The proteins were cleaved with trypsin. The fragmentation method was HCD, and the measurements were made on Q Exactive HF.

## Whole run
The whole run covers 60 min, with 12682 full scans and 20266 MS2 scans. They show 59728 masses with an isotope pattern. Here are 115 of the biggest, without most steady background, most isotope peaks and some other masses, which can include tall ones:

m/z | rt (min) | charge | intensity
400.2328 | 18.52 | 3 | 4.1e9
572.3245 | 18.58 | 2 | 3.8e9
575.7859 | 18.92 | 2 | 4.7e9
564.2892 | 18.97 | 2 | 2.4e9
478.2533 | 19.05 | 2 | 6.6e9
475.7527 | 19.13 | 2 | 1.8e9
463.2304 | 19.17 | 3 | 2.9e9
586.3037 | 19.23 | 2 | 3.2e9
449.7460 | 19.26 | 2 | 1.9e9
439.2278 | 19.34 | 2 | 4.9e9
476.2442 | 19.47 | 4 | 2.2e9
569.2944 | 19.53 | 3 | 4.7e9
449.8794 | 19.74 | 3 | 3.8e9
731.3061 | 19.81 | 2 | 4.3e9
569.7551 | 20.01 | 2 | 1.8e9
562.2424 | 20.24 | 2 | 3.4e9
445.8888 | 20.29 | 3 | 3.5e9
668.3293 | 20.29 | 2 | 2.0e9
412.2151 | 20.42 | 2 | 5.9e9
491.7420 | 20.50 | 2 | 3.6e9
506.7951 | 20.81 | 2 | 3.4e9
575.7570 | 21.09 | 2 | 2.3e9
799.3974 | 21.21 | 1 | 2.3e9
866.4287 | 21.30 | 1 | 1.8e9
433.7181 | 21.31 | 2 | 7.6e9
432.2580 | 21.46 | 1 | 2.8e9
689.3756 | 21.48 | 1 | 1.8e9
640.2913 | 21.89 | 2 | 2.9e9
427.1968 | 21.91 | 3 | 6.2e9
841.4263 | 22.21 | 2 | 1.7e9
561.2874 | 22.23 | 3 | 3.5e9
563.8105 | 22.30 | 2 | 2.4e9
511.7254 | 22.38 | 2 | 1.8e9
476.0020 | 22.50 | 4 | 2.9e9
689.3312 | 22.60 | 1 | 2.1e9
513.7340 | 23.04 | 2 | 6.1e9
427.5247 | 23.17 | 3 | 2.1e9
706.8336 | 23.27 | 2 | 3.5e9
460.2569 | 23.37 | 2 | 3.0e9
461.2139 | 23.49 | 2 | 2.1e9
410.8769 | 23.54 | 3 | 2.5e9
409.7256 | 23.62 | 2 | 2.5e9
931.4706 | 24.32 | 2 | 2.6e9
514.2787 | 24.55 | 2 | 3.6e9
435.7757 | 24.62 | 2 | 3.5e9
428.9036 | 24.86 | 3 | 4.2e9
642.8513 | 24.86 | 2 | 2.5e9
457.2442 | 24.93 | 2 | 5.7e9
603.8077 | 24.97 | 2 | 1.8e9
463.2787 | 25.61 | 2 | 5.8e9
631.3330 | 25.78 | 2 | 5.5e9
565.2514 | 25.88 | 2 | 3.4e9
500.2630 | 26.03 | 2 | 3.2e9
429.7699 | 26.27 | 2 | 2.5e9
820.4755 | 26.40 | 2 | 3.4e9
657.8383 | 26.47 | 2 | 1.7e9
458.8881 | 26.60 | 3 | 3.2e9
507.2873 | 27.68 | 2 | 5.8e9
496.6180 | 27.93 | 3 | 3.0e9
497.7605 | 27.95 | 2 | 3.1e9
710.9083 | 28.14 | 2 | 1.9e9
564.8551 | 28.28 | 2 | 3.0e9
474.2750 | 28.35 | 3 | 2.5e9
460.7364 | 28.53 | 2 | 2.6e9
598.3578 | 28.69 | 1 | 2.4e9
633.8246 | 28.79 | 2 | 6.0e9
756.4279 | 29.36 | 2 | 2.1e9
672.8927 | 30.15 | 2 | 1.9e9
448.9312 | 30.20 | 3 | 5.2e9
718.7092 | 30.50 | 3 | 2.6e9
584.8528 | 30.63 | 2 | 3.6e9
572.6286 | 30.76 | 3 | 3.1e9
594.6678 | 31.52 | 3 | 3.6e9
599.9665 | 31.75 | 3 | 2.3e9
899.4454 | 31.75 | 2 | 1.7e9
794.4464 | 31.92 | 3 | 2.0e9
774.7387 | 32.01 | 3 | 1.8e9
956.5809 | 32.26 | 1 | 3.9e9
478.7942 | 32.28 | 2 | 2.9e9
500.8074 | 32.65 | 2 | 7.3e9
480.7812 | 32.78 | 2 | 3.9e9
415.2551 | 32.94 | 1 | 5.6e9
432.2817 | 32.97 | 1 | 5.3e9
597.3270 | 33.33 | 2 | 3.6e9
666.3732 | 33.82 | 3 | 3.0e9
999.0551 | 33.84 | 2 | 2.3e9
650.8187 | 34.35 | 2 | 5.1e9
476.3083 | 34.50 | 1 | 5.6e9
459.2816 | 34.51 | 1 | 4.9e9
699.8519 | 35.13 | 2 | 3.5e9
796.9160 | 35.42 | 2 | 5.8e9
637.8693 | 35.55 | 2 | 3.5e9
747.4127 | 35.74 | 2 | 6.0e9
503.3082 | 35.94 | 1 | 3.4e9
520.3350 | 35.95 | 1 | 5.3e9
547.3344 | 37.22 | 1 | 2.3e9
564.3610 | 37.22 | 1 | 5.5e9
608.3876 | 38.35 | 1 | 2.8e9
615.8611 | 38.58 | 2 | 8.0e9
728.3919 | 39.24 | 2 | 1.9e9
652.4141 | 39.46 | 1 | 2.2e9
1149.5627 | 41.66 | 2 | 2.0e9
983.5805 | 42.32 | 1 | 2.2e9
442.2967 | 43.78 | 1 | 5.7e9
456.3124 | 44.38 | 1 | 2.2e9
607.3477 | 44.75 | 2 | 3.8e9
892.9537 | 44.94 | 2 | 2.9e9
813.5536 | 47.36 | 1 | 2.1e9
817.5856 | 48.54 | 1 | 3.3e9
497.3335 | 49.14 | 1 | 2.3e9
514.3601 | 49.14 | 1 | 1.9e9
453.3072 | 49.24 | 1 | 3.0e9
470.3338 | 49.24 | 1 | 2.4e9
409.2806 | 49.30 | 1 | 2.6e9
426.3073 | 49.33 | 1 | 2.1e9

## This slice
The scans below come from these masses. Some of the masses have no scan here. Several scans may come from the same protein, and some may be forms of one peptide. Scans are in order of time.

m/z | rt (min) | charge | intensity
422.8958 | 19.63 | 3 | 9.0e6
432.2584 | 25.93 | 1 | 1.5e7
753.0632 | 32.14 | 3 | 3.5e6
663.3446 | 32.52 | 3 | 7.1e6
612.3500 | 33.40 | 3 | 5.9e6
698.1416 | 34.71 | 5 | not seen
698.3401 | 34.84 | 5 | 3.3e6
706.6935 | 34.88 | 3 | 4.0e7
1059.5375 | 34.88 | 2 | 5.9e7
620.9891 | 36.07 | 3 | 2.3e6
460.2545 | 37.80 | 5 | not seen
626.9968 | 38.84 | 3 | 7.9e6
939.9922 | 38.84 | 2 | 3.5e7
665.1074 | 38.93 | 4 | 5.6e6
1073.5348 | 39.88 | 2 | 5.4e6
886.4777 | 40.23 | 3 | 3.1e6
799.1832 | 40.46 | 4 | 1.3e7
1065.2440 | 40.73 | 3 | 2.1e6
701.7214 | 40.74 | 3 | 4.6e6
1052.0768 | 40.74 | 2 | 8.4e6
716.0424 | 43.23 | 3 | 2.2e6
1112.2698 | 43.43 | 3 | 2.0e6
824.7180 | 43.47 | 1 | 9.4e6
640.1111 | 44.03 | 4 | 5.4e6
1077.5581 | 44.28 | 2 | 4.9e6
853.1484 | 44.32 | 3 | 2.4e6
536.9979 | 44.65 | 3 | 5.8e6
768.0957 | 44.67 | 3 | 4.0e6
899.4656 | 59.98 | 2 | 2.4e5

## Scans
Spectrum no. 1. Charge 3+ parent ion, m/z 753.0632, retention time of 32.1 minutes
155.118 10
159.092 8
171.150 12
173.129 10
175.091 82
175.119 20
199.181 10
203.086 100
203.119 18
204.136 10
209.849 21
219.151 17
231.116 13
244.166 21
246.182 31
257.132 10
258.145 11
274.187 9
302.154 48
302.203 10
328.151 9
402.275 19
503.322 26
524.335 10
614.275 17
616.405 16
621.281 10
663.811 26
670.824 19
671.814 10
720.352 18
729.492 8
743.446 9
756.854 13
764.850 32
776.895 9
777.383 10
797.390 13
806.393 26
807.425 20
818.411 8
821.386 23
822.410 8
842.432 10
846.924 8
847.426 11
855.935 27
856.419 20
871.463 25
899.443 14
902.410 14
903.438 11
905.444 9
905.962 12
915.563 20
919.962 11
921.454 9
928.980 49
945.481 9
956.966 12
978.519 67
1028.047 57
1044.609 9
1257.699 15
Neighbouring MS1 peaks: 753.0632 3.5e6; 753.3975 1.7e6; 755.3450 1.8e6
Peak labels: none made
What it could be: no reliable match

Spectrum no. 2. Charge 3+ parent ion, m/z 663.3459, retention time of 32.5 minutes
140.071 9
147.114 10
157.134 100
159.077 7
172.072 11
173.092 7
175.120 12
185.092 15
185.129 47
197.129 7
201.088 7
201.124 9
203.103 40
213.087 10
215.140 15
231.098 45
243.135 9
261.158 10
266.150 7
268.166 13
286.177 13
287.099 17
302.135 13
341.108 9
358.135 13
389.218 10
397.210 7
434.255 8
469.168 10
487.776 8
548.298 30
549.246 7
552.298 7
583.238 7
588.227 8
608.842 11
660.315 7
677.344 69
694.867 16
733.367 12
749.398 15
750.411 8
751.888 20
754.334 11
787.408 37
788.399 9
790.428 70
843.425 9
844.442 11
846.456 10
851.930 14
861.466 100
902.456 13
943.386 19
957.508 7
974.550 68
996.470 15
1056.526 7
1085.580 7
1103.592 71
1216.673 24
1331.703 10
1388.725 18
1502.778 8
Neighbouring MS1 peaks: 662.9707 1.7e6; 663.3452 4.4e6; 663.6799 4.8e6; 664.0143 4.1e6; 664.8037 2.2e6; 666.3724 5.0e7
Peak labels: y1 at 147.11; a2 at 157.13; internal NG at 172.07; internal EA-CO at 173.09; b2 at 185.13; internal EA at 201.09; internal IE-CO at 215.14; internal IE at 243.14; internal NGD at 287.10; internal ANGD at 358.14; y3 at 434.26; y8++ at 487.78; y4 at 548.30; y9++ at 552.30; y10++ at 608.84; y5-NH3 at 660.32; y5 at 677.34; y12++ at 694.87; y13++ at 751.89; y14++ at 787.41; y6 at 790.43; y7-NH3 at 844.44; y15++ at 851.93; y7 at 861.47; y8 at 974.55; y9-H2O at 1085.58; y9 at 1103.59; y10 at 1216.67; y11 at 1331.70; y12 at 1388.73; y13 at 1502.78
What it could be:
#1 ALVEANGDIELAIENMRK at M+2 | 90%

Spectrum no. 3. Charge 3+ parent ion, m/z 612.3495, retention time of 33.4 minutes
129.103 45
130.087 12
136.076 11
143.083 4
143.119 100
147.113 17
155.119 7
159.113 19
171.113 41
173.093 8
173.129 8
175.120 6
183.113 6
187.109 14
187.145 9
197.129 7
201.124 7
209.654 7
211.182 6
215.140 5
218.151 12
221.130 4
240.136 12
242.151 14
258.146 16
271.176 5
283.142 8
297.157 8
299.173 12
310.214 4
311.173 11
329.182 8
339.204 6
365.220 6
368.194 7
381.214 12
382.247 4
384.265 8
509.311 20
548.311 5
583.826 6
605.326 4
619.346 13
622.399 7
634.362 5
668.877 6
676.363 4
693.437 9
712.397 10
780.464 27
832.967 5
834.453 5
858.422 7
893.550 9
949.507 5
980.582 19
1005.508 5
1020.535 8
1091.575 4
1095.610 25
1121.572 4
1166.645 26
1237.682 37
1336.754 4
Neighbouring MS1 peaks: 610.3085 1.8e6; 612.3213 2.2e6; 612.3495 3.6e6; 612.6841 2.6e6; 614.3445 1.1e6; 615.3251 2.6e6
Peak labels: y1-H2O at 129.10; y1-NH3 at 130.09; Imm-Y at 136.08; internal AA at 143.08; a2 at 143.12; y1 at 147.11; internal SV-CO at 159.11; b2 at 171.11; internal SV at 187.11; y2-NH3 at 201.12; y2 at 218.15; internal GLS-H2O at 240.14; b3 at 242.15; internal GLS at 258.15; a4 at 271.18; b4 at 299.17; internal AGLS at 329.18; y3 at 381.21; y4 at 509.31; y10++ at 548.31; y11++ at 583.83; y12++ at 619.35; y5 at 622.40; y13++ at 668.88; y6 at 693.44; y14++ at 712.40; y7 at 780.46; y17++ at 832.97; y8 at 893.55; y9 at 980.58; y10 at 1095.61; y11 at 1166.65; y12 at 1237.68; y13 at 1336.75
What it could be:
#1 GIAGLSVAADSLSAIKYAK | 99%

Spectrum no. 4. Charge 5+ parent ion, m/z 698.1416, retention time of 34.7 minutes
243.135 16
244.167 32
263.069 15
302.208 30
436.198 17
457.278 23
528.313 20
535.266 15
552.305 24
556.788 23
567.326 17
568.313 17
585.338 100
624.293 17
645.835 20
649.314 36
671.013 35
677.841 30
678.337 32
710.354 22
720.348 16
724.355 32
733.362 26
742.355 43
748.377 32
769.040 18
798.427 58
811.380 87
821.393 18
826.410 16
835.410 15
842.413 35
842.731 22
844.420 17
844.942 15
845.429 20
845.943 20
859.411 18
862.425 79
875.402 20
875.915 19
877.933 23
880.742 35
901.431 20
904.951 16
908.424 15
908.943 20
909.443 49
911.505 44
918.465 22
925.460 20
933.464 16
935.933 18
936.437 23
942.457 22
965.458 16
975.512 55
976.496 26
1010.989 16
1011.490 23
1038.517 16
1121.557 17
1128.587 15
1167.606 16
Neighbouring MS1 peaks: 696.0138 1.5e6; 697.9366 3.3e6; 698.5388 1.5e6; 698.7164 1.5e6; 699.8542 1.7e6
Peak labels: y3 at 436.20; b4 at 457.28; b5 at 528.31; y4 at 535.27; y9++ at 556.79; b6-H2O at 567.33; b6-NH3 at 568.31; b6 at 585.34; y12-CH4SO++ at 645.84; y5 at 649.31; y12++ at 677.84; y12++ 13C at 678.34; y13-H2O++ at 733.36; y13++ at 742.36; y6 at 748.38; y7-CH4SO at 798.43; y15++ at 842.41; y7 at 862.43; b16++ at 901.43; y8-CH4SO at 911.51; b17-H2O++ at 935.93; b17-NH3++ at 936.44; y8 at 975.51
What it could be:
#1 KTNLAGLMDGYFHHESSIEGGQHLNVNVM(ox)NR at M+2 | 90%

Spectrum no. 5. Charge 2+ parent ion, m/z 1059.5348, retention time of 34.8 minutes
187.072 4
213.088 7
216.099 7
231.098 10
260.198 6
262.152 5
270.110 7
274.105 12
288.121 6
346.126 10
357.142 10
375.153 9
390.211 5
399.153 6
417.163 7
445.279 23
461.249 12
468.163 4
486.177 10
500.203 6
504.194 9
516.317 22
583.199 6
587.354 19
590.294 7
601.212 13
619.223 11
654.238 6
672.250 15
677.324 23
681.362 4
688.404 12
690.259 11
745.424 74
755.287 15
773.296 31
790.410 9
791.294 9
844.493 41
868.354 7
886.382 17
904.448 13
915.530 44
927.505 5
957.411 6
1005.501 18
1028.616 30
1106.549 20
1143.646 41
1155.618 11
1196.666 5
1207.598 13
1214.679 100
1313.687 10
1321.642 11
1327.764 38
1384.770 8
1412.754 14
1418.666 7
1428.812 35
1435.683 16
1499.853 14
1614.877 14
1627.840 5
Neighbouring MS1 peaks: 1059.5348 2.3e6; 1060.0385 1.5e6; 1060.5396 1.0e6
Peak labels: internal GE at 187.07; internal ET-H2O at 213.09; internal ET at 231.10; y2 at 260.20; internal GET-H2O at 270.11; b3 at 274.11; internal GET at 288.12; internal TED at 346.13; b4-H2O at 357.14; b4 at 375.15; internal GETE at 417.16; y4 at 445.28; b5 at 504.19; y5 at 516.32; y6 at 587.35; b6-H2O at 601.21; b6 at 619.22; b7-H2O at 672.25; y7 at 688.40; b7 at 690.26; y8 at 745.42; b8-H2O at 773.30; y9 at 844.49; b9-H2O at 886.38; y10 at 915.53; b10-H2O at 957.41; y11 at 1028.62; y12 at 1143.65; y13-H2O at 1196.67; y13 at 1214.68; y14 at 1327.76; y15 at 1428.81; y16 at 1499.85; y17 at 1614.88
What it could be:
#1 SGETEDATIADLAVGTAAGQIK | 99%

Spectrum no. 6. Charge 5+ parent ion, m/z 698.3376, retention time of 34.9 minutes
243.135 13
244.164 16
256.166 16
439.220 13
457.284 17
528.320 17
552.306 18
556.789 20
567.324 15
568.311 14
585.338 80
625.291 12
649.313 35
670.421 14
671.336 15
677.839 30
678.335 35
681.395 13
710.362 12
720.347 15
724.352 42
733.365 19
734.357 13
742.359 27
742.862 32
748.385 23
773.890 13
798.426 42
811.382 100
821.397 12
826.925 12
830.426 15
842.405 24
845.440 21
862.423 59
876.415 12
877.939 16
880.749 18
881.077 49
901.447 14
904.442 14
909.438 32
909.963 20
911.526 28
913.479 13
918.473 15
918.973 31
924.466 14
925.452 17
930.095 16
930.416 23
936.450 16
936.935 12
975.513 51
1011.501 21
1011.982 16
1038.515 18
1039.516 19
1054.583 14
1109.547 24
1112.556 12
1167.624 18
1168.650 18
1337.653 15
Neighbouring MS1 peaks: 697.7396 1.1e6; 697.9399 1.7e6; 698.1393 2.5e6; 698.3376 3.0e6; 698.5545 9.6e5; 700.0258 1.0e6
Peak labels: b4 at 457.28; b5 at 528.32; y9++ at 556.79; b6-H2O at 567.32; b6-NH3 at 568.31; b6 at 585.34; y5 at 649.31; y12++ at 677.84; y12++ 13C at 678.34; b7-NH3 at 681.40; y13-CH4SO++ at 710.36; y13-H2O++ at 733.37; y13++ at 742.36; y13++ 13C at 742.86; y6 at 748.39; y7-CH4SO at 798.43; y15++ at 842.41; y7 at 862.42; y8 at 975.51; y9 at 1112.56; y12-NH3 at 1337.65
What it could be:
#1 KTNLAGLMDGYFHHESSIEGGQHLNVNVM(ox)NR at M+3 | 85%

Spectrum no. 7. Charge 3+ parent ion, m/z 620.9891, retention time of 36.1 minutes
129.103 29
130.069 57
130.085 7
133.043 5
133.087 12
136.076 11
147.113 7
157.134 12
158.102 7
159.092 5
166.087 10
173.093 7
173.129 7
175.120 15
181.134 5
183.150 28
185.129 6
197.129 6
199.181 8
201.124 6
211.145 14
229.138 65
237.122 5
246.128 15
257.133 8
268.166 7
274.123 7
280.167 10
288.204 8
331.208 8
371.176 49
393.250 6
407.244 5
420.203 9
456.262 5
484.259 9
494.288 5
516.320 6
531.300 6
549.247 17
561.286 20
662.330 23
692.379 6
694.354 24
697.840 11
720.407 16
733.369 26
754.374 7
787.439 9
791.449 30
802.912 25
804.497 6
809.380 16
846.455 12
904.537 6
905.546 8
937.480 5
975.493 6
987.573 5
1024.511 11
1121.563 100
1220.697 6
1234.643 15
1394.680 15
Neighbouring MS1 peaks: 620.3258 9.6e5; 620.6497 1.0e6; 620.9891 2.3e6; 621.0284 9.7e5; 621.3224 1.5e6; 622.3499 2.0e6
Peak labels: a2 at 157.13; y1 at 175.12; b2 at 185.13; y3 at 420.20; y4 at 549.25; y5 at 662.33; y6 at 733.37; y7 at 846.46; y8 at 975.49
What it could be:
#1 ALVEANGDIELAIENMR at M+3 | 85%

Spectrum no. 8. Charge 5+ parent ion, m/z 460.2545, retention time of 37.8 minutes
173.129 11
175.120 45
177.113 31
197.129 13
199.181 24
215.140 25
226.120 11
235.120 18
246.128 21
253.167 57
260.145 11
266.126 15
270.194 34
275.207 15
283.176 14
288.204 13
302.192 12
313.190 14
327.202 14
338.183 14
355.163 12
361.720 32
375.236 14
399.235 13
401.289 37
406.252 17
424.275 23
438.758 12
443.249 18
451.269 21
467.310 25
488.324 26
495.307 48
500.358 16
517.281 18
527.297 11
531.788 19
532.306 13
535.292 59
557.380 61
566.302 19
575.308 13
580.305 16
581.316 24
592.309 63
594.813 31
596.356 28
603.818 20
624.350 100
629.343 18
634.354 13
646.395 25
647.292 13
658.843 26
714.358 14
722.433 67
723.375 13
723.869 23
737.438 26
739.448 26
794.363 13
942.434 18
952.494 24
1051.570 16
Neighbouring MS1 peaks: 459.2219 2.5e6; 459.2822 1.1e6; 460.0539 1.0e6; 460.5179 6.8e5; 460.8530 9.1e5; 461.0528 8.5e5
Peak labels: b3-H2O++ at 175.12; internal PGA at 226.12; b2-NH3 at 253.17; internal GAH at 266.13; b2 at 270.19; y2 at 275.21; internal PGAE at 355.16; y3 at 406.25; b4 at 424.28; a5 at 467.31; b5 at 495.31; y4-H2O at 517.28; y4 at 535.29; y10++ at 594.81; a6 at 596.36; b6 at 624.35; y5 at 634.35; y12++ at 658.84; y13-H2O++ at 714.36; y13++ at 723.38; b7 at 737.44; y8 at 952.49; y9 at 1051.57
What it could be:
#1 LRPGAELLEGAHVGNFVEMKK at M+2 | 99%

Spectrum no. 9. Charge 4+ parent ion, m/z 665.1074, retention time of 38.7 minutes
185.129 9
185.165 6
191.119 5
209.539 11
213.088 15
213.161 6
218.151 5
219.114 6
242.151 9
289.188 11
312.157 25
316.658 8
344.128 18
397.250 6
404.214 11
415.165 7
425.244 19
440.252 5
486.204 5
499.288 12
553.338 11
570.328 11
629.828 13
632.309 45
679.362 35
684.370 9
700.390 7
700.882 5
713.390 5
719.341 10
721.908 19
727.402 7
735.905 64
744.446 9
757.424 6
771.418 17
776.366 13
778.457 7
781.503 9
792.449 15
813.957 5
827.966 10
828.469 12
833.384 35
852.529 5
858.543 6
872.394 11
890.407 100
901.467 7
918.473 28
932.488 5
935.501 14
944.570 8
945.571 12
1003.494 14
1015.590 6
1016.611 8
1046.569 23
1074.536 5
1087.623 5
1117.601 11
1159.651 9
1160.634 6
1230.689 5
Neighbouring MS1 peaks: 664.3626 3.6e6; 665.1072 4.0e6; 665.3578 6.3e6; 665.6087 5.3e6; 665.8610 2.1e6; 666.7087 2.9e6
Peak labels: internal LA at 185.13; internal VI-CO at 185.17; internal PD at 213.09; internal VI at 213.16; y2 at 218.15; internal ALG at 242.15; y3 at 289.19; internal PDV at 312.16; y6++ at 316.66; internal PMD at 344.13; y4 at 404.21; internal PMDA at 415.17; internal PDVI at 425.24; internal KPDV at 440.25; internal PMDAA at 486.20; b5 at 499.29; b6 at 570.33; b12++ at 629.83; y6 at 632.31; b13++ at 679.36; b7 at 684.37; y15++ at 700.39; y7 at 719.34; b14++ at 735.91; y8 at 776.37; b15++ at 792.45; b16++ at 827.97; b16++ 13C at 828.47; y9 at 833.38; y10-H2O at 872.39; y10 at 890.41; b9 at 918.47; y19-NH3++ at 935.50; y11 at 1003.49; b10 at 1046.57; y12 at 1074.54
What it could be:
#1 KGAELANSFKPDVIIALGGGSPMDAAK | 99%

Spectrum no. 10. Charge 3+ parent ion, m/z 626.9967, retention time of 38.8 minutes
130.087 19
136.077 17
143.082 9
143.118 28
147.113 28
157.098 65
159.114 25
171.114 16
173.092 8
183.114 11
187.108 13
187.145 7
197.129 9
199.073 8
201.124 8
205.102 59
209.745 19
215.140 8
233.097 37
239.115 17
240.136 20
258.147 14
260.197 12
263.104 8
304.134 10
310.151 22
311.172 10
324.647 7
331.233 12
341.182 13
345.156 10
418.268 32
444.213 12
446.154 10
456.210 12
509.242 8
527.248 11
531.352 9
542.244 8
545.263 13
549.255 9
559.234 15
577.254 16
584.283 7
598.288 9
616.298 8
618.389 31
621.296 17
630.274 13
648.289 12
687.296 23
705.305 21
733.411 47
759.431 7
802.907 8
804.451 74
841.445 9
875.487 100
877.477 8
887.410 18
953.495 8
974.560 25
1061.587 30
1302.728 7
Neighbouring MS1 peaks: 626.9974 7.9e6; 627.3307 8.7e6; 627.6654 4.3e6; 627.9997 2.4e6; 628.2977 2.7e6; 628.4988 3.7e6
Peak labels: y1-NH3 at 130.09; internal AA at 143.08; internal GI-CO at 143.12; y1 at 147.11; internal SV-CO at 159.11; internal GI at 171.11; internal SV at 187.11; y4-NH3++ at 201.12; a2 at 205.10; b2 at 233.10; internal GLS-H2O at 240.14; internal GLS at 258.15; y2 at 260.20; b3 at 304.13; y3 at 331.23; y4 at 418.27; b5-H2O at 446.15; y5 at 531.35; a6 at 549.26; b6-H2O at 559.23; b6 at 577.25; y6 at 618.39; b7-H2O at 630.27; b7 at 648.29; b8-H2O at 687.30; b8 at 705.31; y7 at 733.41; y8 at 804.45; y9 at 875.49; b10-H2O at 887.41; y10 at 974.56; y11 at 1061.59; y14 at 1302.73
What it could be:
#1 TMACGIAGLSVAADSLSAIK | 99%

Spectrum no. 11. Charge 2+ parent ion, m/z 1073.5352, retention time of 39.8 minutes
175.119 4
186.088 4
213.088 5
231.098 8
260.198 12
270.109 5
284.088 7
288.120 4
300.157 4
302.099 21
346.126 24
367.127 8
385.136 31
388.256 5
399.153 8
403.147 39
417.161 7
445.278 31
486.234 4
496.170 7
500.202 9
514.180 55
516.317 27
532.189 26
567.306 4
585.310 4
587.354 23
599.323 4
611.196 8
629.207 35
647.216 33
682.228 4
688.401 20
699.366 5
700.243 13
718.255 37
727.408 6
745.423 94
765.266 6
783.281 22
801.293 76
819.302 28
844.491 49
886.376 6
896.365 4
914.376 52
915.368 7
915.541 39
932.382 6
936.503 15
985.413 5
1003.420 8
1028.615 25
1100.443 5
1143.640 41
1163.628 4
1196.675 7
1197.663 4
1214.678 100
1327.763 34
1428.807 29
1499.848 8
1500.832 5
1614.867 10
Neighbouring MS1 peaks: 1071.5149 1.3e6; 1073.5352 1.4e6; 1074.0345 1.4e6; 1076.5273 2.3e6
Relative to scan 5, the neutral mass is about 28.00 Da heavier. Recurring here: that scan's y9, y11, y12, y13, y14, y15, y16 and y17. Moved by the same mass: that scan's b3 to 302.10, b4 to 403.15, b5 to 532.19, b6 to 647.22, b7 to 718.26.
Peak labels: internal GQ at 186.09; internal ET-H2O at 213.09; internal ET at 231.10; y2 at 260.20; internal GET-H2O at 270.11; b3-H2O at 284.09; internal GET at 288.12; internal IAD at 300.16; b3 at 302.10; internal TED at 346.13; b4-H2O at 385.14; y3 at 388.26; b4 at 403.15; internal GETE at 417.16; y4 at 445.28; b5-H2O at 514.18; y5 at 516.32; b5 at 532.19; y6 at 587.35; b6-H2O at 629.21; b6 at 647.22; y7 at 688.40; b7-H2O at 700.24; b7 at 718.26; y8-H2O at 727.41; y8 at 745.42; b8-H2O at 801.29; b8 at 819.30; y9 at 844.49; b9-H2O at 914.38; b9 at 932.38; b10-H2O at 985.41; b10 at 1003.42; y11 at 1028.62; b11-H2O at 1100.44; y12 at 1143.64; y13-H2O at 1196.68; y13 at 1214.68; y14 at 1327.76; y15 at 1428.81; y16 at 1499.85; y17 at 1614.87
What it could be:
#1 (fo)-SGETEDATIADLAVGTAAGQIK | 75%
#2 S(fo)GETEDATIADLAVGTAAGQIK | 10%
The doubt is over which residue is modified.

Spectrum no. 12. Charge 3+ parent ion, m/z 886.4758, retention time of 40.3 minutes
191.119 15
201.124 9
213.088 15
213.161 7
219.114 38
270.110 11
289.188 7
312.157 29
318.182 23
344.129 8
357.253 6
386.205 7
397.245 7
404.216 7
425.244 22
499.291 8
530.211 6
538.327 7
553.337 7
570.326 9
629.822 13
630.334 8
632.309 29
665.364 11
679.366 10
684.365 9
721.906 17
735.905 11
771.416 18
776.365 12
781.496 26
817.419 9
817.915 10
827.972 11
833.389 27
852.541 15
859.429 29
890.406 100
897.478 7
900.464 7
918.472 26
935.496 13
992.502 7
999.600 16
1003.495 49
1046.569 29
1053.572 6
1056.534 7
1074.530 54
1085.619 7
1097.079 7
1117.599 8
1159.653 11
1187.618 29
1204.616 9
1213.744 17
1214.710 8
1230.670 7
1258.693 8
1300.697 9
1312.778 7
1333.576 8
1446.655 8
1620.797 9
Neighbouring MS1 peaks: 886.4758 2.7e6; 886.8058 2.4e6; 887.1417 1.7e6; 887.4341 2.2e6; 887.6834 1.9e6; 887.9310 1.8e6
Same neutral mass as scan 9, at another charge, but 2 min later. The peaks in common include that scan's y3, y4, y6, y8, y9, y10, y11 and y12.
Peak labels: y2-NH3 at 201.12; internal PD at 213.09; internal VI at 213.16; y3 at 289.19; internal PDV at 312.16; internal PMD at 344.13; b4 at 386.21; y4 at 404.22; internal PDVI at 425.24; b5 at 499.29; internal PDVII at 538.33; b6 at 570.33; b12++ at 629.82; y6 at 632.31; b13++ at 679.37; b7 at 684.37; b14++ at 735.91; y8 at 776.37; b16++ at 827.97; y9 at 833.39; y10 at 890.41; b9-H2O at 900.46; b9 at 918.47; y19-NH3++ at 935.50; y11 at 1003.50; b10 at 1046.57; b22-NH3++ at 1053.57; y12 at 1074.53; y13 at 1187.62; y14 at 1300.70
What it could be:
#1 KGAELANSFKPDVIIALGGGSPMDAAK | 99%

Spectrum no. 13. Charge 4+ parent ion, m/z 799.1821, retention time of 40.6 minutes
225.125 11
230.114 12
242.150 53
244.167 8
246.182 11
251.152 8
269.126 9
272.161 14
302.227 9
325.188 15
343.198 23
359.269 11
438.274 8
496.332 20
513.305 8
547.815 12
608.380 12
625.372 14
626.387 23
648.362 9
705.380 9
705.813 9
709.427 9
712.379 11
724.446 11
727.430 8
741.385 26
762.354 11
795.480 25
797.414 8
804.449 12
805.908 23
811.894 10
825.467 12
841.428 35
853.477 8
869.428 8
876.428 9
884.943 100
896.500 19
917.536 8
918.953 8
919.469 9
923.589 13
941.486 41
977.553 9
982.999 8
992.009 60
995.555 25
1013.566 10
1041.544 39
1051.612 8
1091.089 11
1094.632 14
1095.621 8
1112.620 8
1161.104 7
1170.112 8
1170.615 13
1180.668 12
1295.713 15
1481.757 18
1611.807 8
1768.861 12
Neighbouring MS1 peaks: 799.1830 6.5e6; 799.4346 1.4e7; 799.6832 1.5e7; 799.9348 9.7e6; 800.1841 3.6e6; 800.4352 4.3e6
Peak labels: b2-NH3 at 225.13; internal QT at 230.11; b2 at 242.15; y2 at 246.18; internal HL at 251.15; internal TLG at 272.16; b3-H2O at 325.19; b3 at 343.20; y3 at 359.27; b4-H2O at 438.27; y4 at 496.33; b5 at 513.31; b6-H2O at 608.38; y5 at 625.37; b6 at 626.39; y11++ at 648.36; b7-H2O at 709.43; y6 at 724.45; b7 at 727.43; y13++ at 741.39; y7 at 795.48; y14++ at 805.91; y15++ at 841.43; y16-NH3++ at 876.43; y16++ at 884.94; y17++ at 941.49; y18-H2O++ at 983.00; y18++ at 992.01; b10-H2O at 995.56; b10 at 1013.57; y19++ at 1041.54; y9 at 1051.61; y20++ at 1091.09; b11-H2O at 1094.63; b11-NH3 at 1095.62; b11 at 1112.62; y22-H2O++ at 1161.10; y22++ at 1170.11; y22++ 13C at 1170.62; y10 at 1180.67; y11 at 1295.71; y13 at 1481.76; y16 at 1768.86
What it could be:
#1 LQTLGLTQGTVVTISAEGEDEQKAVEHLVK | 99%

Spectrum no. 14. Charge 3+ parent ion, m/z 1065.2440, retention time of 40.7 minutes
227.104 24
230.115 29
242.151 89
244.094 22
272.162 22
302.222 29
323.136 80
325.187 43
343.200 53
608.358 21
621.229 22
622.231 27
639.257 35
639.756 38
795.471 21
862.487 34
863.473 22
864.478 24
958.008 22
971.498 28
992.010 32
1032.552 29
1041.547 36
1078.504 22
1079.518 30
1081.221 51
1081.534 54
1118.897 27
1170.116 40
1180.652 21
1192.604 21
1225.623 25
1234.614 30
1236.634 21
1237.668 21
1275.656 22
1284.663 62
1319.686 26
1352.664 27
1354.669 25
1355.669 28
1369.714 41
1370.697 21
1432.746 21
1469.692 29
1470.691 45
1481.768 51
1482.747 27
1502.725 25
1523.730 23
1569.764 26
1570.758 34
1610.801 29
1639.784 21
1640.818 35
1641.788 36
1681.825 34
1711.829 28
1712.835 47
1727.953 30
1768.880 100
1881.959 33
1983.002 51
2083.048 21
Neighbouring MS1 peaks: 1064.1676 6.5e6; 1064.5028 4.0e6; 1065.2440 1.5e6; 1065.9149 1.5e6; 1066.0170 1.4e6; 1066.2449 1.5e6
Same neutral mass as scan 13, at another charge and at about the same time. Recurring here: scan 13's b3, y7, y10, y13, y16, y18++, y19++ and y22++.
Peak labels: b2 at 242.15; internal TLG at 272.16; b3-H2O at 325.19; b3 at 343.20; y7 at 795.47; y18++ at 992.01; y19-H2O++ at 1032.55; y19++ at 1041.55; y22++ at 1170.12; y10 at 1180.65; y23-NH3++ at 1225.62; y24-H2O++ at 1275.66; y24++ at 1284.66; y26++ at 1369.71; y13 at 1481.77; y14 at 1610.80; y15 at 1681.83; y16 at 1768.88; y17 at 1881.96; y18 at 1983.00
What it could be:
#1 LQTLGLTQGTVVTISAEGEDEQKAVEHLVK | 90%

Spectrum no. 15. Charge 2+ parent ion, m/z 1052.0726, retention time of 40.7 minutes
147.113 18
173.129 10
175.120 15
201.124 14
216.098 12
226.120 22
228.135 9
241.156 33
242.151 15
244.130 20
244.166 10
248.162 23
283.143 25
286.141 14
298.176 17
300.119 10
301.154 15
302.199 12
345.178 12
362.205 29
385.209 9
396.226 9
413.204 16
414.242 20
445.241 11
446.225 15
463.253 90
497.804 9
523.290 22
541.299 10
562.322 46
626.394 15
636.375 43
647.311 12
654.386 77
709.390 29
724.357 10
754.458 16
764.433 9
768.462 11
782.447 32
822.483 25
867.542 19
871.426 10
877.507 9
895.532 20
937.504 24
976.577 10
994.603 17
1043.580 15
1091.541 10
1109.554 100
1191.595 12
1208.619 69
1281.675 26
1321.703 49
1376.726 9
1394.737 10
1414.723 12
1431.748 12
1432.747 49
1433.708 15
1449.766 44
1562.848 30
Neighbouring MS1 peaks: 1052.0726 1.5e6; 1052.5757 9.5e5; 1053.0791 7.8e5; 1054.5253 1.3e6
Peak labels: y1 at 147.11; internal VT-CO at 173.13; internal VT at 201.12; internal TN at 216.10; b2 at 241.16; internal IQ at 242.15; internal DK at 244.13; y2 at 248.16; internal LGD at 286.14; b3 at 298.18; internal GDK at 301.15; y3-NH3 at 345.18; y3 at 362.21; a4 at 385.21; b4 at 413.20; y4-H2O at 445.24; y4-NH3 at 446.23; y4 at 463.25; b9++ at 497.80; b5-H2O at 523.29; b5 at 541.30; y5 at 562.32; a6 at 626.39; b6-H2O at 636.38; b6 at 654.39; y6 at 709.39; b7-H2O at 764.43; b7 at 782.45; y7 at 822.48; b8 at 895.53; y8 at 937.50; b9-H2O at 976.58; b9 at 994.60; y10-H2O at 1091.54; y10 at 1109.55; y11-NH3 at 1191.60; y11 at 1208.62; b12 at 1281.68; y12 at 1321.70; y13-H2O at 1431.75; y13-NH3 at 1432.75; y13 at 1449.77; y14 at 1562.85
What it could be:
#1 (fo)-VLGDKIQLVGDDLFVTNTK | 90%

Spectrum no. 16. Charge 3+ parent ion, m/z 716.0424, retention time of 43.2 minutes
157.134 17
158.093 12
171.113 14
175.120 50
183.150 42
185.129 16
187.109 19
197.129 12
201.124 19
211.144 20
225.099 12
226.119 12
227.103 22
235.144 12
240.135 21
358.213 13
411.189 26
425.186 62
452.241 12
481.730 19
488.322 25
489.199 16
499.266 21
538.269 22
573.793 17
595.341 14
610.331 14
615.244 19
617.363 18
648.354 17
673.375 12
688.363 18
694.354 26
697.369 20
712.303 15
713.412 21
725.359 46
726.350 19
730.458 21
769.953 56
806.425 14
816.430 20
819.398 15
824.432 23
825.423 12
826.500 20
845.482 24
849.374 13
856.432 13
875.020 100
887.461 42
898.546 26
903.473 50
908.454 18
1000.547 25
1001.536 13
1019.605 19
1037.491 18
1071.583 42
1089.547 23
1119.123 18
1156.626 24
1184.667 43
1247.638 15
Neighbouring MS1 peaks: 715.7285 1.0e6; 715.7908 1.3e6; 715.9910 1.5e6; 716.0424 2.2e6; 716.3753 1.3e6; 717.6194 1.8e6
Peak labels: y1-NH3 at 158.09; y1 at 175.12; b2 at 225.10; b7++ at 425.19; b8++ at 481.73; b9++ at 538.27; b10++ at 573.79; y6 at 688.36; b6 at 712.30; y7 at 816.43; b7 at 849.37; y8 at 887.46; y9 at 1000.55; y10 at 1071.58; y11 at 1184.67
What it could be:
#1 HSFNEPHILAIAQAIAEER | 99%

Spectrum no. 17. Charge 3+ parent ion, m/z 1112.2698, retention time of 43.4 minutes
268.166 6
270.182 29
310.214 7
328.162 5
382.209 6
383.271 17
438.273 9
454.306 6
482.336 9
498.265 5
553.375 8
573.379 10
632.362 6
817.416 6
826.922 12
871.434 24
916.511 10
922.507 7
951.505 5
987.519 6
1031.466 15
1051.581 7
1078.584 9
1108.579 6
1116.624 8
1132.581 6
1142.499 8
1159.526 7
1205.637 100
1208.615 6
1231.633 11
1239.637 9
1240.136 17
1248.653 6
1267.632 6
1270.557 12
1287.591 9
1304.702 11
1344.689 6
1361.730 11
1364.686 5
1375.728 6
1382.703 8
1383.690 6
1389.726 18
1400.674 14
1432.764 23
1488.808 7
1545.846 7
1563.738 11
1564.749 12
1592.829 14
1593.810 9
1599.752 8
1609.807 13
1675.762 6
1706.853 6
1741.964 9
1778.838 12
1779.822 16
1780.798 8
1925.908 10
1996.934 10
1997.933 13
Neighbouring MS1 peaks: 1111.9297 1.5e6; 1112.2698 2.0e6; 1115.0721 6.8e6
Peak labels: b7++ at 382.21; y9-NH3 at 1031.47; b12 at 1304.70; b13 at 1375.73; b14 at 1488.81; b15 at 1545.85
What it could be:
#1 DLARGHIINKGEAIGVIAAQSIGEP(ox)GTQLTMR at M+2 | 30%
#2 DLARGHIINKGEAIGVIAAQSIGEPGTQLTM(ox)R at M+2 | 10%
The doubt is over which residue is modified.

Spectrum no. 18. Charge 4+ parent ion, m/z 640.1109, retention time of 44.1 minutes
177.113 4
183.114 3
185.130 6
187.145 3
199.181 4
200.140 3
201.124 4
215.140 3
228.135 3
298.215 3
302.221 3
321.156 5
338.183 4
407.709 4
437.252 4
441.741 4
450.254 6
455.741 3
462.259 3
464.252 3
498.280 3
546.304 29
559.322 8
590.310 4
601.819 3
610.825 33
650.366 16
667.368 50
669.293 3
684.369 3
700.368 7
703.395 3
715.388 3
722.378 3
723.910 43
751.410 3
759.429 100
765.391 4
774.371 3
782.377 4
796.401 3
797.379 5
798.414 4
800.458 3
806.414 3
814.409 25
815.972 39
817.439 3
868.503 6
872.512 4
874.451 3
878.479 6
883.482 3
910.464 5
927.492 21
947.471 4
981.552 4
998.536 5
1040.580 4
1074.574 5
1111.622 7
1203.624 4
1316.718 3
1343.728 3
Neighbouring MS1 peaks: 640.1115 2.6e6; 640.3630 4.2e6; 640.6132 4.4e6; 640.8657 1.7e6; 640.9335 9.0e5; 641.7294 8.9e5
Peak labels: internal LA at 185.13; internal NL-CO at 200.14; internal NL at 228.14; internal LLA at 298.22; y2-NH3 at 321.16; y2 at 338.18; b8++ at 407.71; y3 at 437.25; b9-NH3++ at 455.74; b9++ at 464.25; y9++ at 546.30; y10-H2O++ at 601.82; y10++ at 610.83; y5 at 650.37; y11++ at 667.37; b7 at 700.37; y12++ at 723.91; y13++ at 759.43; y6 at 765.39; b8-H2O at 796.40; b8-NH3 at 797.38; b8 at 814.41; y14++ at 815.97; y15++ at 872.51; y7 at 878.48; b9-NH3 at 910.46; b9 at 927.49; b10 at 1040.58; y9-NH3 at 1074.57; b11 at 1111.62; y10-NH3 at 1203.62
What it could be:
#1 LKGNTGENLLALLEGRLDNVVYR | 99%

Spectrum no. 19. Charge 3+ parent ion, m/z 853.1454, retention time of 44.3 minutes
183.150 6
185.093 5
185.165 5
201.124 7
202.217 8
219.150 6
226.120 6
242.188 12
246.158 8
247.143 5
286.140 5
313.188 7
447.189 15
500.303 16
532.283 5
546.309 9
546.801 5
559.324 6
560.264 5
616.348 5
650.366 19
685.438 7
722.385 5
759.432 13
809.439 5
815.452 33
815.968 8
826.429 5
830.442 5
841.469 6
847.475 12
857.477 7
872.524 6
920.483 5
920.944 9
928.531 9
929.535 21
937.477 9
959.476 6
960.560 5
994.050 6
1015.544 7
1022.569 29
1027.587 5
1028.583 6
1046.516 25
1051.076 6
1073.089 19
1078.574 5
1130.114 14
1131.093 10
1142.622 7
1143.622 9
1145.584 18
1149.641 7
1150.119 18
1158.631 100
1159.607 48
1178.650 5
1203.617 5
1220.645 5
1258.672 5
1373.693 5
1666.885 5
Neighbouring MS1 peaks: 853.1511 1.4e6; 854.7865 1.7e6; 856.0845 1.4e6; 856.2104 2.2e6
The same neutral mass as scan 18, at another charge and at about the same time. Recurring here: that scan's y5, y9++, y13++, y14++ and y15++.
Peak labels: b2 at 242.19; internal NVV at 313.19; y9++ at 546.31; y5 at 650.37; y13++ at 759.43; y22+++ at 815.45; y14++ at 815.97; parent-NH3+++ at 847.48; y15++ at 872.52; y16++ at 929.54; y17++ at 994.05; y18++ at 1022.57; y19++ at 1073.09; y20++ at 1130.11; y21-H2O++ at 1149.64; y21-NH3++ at 1150.12; y21++ at 1158.63; y10-NH3 at 1203.62; y10 at 1220.65
What it could be:
#1 LKGNTGENLLALLEGRLDNVVYR | 99%

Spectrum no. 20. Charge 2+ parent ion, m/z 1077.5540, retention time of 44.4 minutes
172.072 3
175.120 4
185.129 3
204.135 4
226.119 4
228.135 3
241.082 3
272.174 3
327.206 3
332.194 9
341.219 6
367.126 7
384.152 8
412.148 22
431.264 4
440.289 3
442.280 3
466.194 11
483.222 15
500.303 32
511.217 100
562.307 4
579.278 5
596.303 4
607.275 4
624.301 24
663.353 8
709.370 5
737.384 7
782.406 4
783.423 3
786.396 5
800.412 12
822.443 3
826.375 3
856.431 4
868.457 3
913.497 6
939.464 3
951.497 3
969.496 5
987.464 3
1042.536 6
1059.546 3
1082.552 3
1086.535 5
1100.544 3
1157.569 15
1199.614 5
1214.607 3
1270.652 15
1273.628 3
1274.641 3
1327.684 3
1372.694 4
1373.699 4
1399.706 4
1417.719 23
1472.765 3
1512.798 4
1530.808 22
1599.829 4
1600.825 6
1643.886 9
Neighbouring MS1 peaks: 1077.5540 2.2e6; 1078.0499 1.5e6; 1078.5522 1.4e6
Peak labels: internal GN at 172.07; y2 at 204.14; internal VGA at 228.14; b2 at 241.08; internal NVI at 327.21; y4 at 332.19; a4 at 384.15; b4 at 412.15; y5 at 431.26; internal NVIL at 440.29; a5 at 483.22; b5 at 511.22; y6 at 562.31; a6 at 596.30; b6-NH3 at 607.28; b6 at 624.30; y7 at 663.35; y13++ at 709.37; b7 at 737.38; y8-H2O at 782.41; y8 at 800.41; y15++ at 822.44; y9 at 913.50; y10 at 1042.54; y11 at 1157.57; y12 at 1270.65; y13-H2O at 1399.71; y13 at 1417.72; y14-H2O at 1512.80; y14 at 1530.81; y15 at 1643.89
What it could be:
#1 (pyro)-QEGNVILFIDELHTMVGAGK | 99%

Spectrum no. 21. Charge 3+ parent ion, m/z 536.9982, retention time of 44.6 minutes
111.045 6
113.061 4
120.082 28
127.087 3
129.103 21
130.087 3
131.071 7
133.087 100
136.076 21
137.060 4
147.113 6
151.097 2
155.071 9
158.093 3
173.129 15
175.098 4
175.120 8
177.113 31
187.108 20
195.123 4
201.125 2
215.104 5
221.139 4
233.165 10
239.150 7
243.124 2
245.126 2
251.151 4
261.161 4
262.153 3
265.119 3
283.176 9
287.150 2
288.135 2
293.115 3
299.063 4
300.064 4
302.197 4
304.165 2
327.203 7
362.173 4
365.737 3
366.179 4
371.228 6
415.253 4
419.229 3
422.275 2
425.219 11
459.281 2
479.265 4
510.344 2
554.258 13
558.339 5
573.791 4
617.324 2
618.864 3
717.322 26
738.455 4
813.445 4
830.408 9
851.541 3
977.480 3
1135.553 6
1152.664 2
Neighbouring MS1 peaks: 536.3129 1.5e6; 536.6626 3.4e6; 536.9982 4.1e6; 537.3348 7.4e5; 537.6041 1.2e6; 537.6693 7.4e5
Peak labels: Imm-F at 120.08; y1-H2O at 129.10; y1-NH3 at 130.09; y1 at 147.11; a2 at 173.13; b2 at 201.13; y4 at 510.34; b11++ at 618.86; y6 at 738.46; y7 at 851.54
What it could be:
#1 SLKKGPFIDLHLLK | 90%

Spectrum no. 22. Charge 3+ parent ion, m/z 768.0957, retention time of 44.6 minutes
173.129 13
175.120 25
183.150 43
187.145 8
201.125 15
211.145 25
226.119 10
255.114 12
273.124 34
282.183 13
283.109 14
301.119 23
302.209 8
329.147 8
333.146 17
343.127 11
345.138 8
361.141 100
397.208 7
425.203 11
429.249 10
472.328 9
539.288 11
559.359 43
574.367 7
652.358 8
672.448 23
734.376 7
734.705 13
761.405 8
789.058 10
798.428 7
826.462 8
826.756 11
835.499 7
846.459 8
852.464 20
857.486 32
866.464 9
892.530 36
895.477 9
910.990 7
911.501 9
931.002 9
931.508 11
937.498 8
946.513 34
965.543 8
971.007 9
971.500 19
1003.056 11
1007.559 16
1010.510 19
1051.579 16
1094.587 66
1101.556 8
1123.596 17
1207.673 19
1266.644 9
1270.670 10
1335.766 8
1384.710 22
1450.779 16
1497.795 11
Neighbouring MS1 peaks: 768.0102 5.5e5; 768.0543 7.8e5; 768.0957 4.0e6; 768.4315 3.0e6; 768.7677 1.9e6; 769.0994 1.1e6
Peak labels: a2 at 173.13; y1 at 175.12; b2 at 201.13; internal PIA at 282.18; internal AEQ at 329.15; y4 at 472.33; y10-NH3++ at 539.29; y5 at 559.36; y6 at 672.45; y7 at 835.50; y8 at 892.53; y16++ at 910.99; y17-H2O++ at 937.50; y17++ at 946.51; y18++ at 1003.06; y9 at 1007.56; y19++ at 1051.58; y10 at 1094.59; y11 at 1207.67; y12 at 1335.77; y13 at 1450.78
What it could be:
#1 LSPIAEQLDKISDGYISALLR | 99%

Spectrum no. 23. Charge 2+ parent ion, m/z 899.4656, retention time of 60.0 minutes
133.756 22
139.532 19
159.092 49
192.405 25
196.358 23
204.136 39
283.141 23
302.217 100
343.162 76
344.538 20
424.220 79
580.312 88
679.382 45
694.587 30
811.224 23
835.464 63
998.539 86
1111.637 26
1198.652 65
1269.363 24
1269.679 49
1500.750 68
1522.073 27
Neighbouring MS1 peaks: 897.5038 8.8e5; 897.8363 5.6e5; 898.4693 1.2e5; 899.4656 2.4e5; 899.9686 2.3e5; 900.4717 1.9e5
Peak labels: Imm-W at 159.09; y2 at 204.14; b3 at 343.16; y4 at 424.22; y6 at 580.31; y7 at 679.38; y9 at 835.46; y10 at 998.54; y12 at 1198.65; y13 at 1269.68
What it could be:
#1 LNDWASIYGVVGVGYGK | 99%

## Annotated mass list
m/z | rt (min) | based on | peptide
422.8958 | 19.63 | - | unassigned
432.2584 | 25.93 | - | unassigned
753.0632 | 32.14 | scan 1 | unassigned
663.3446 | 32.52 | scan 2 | ALVEANGDIELAIENMRK at M+2
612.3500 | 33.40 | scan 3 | GIAGLSVAADSLSAIKYAK
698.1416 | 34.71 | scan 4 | KTNLAGLMDGYFHHESSIEGGQHLNVNVM(ox)NR at M+2
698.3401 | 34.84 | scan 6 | KTNLAGLMDGYFHHESSIEGGQHLNVNVM(ox)NR at M+3
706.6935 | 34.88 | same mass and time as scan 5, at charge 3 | SGETEDATIADLAVGTAAGQIK
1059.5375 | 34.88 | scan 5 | SGETEDATIADLAVGTAAGQIK
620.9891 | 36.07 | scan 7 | ALVEANGDIELAIENMR at M+3
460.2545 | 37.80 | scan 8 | LRPGAELLEGAHVGNFVEMKK at M+2
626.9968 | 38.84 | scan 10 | TMACGIAGLSVAADSLSAIK
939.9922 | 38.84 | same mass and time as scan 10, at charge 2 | TMACGIAGLSVAADSLSAIK
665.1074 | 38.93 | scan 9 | KGAELANSFKPDVIIALGGGSPMDAAK
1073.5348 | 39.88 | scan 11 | (fo)-SGETEDATIADLAVGTAAGQIK (site uncertain)
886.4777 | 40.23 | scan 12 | KGAELANSFKPDVIIALGGGSPMDAAK
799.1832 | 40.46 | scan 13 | LQTLGLTQGTVVTISAEGEDEQKAVEHLVK
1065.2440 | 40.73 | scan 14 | LQTLGLTQGTVVTISAEGEDEQKAVEHLVK
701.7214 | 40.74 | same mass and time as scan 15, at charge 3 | (fo)-VLGDKIQLVGDDLFVTNTK
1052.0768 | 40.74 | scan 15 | (fo)-VLGDKIQLVGDDLFVTNTK
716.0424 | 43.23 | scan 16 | HSFNEPHILAIAQAIAEER
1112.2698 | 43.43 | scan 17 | DLARGHIINKGEAIGVIAAQSIGEP(ox)GTQLTMR at M+2 (only a guess)
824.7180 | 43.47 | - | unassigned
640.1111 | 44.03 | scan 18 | LKGNTGENLLALLEGRLDNVVYR
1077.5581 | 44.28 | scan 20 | (pyro)-QEGNVILFIDELHTMVGAGK
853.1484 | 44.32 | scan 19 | LKGNTGENLLALLEGRLDNVVYR
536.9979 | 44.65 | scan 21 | SLKKGPFIDLHLLK
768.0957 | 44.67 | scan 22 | LSPIAEQLDKISDGYISALLR
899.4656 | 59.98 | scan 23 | LNDWASIYGVVGVGYGK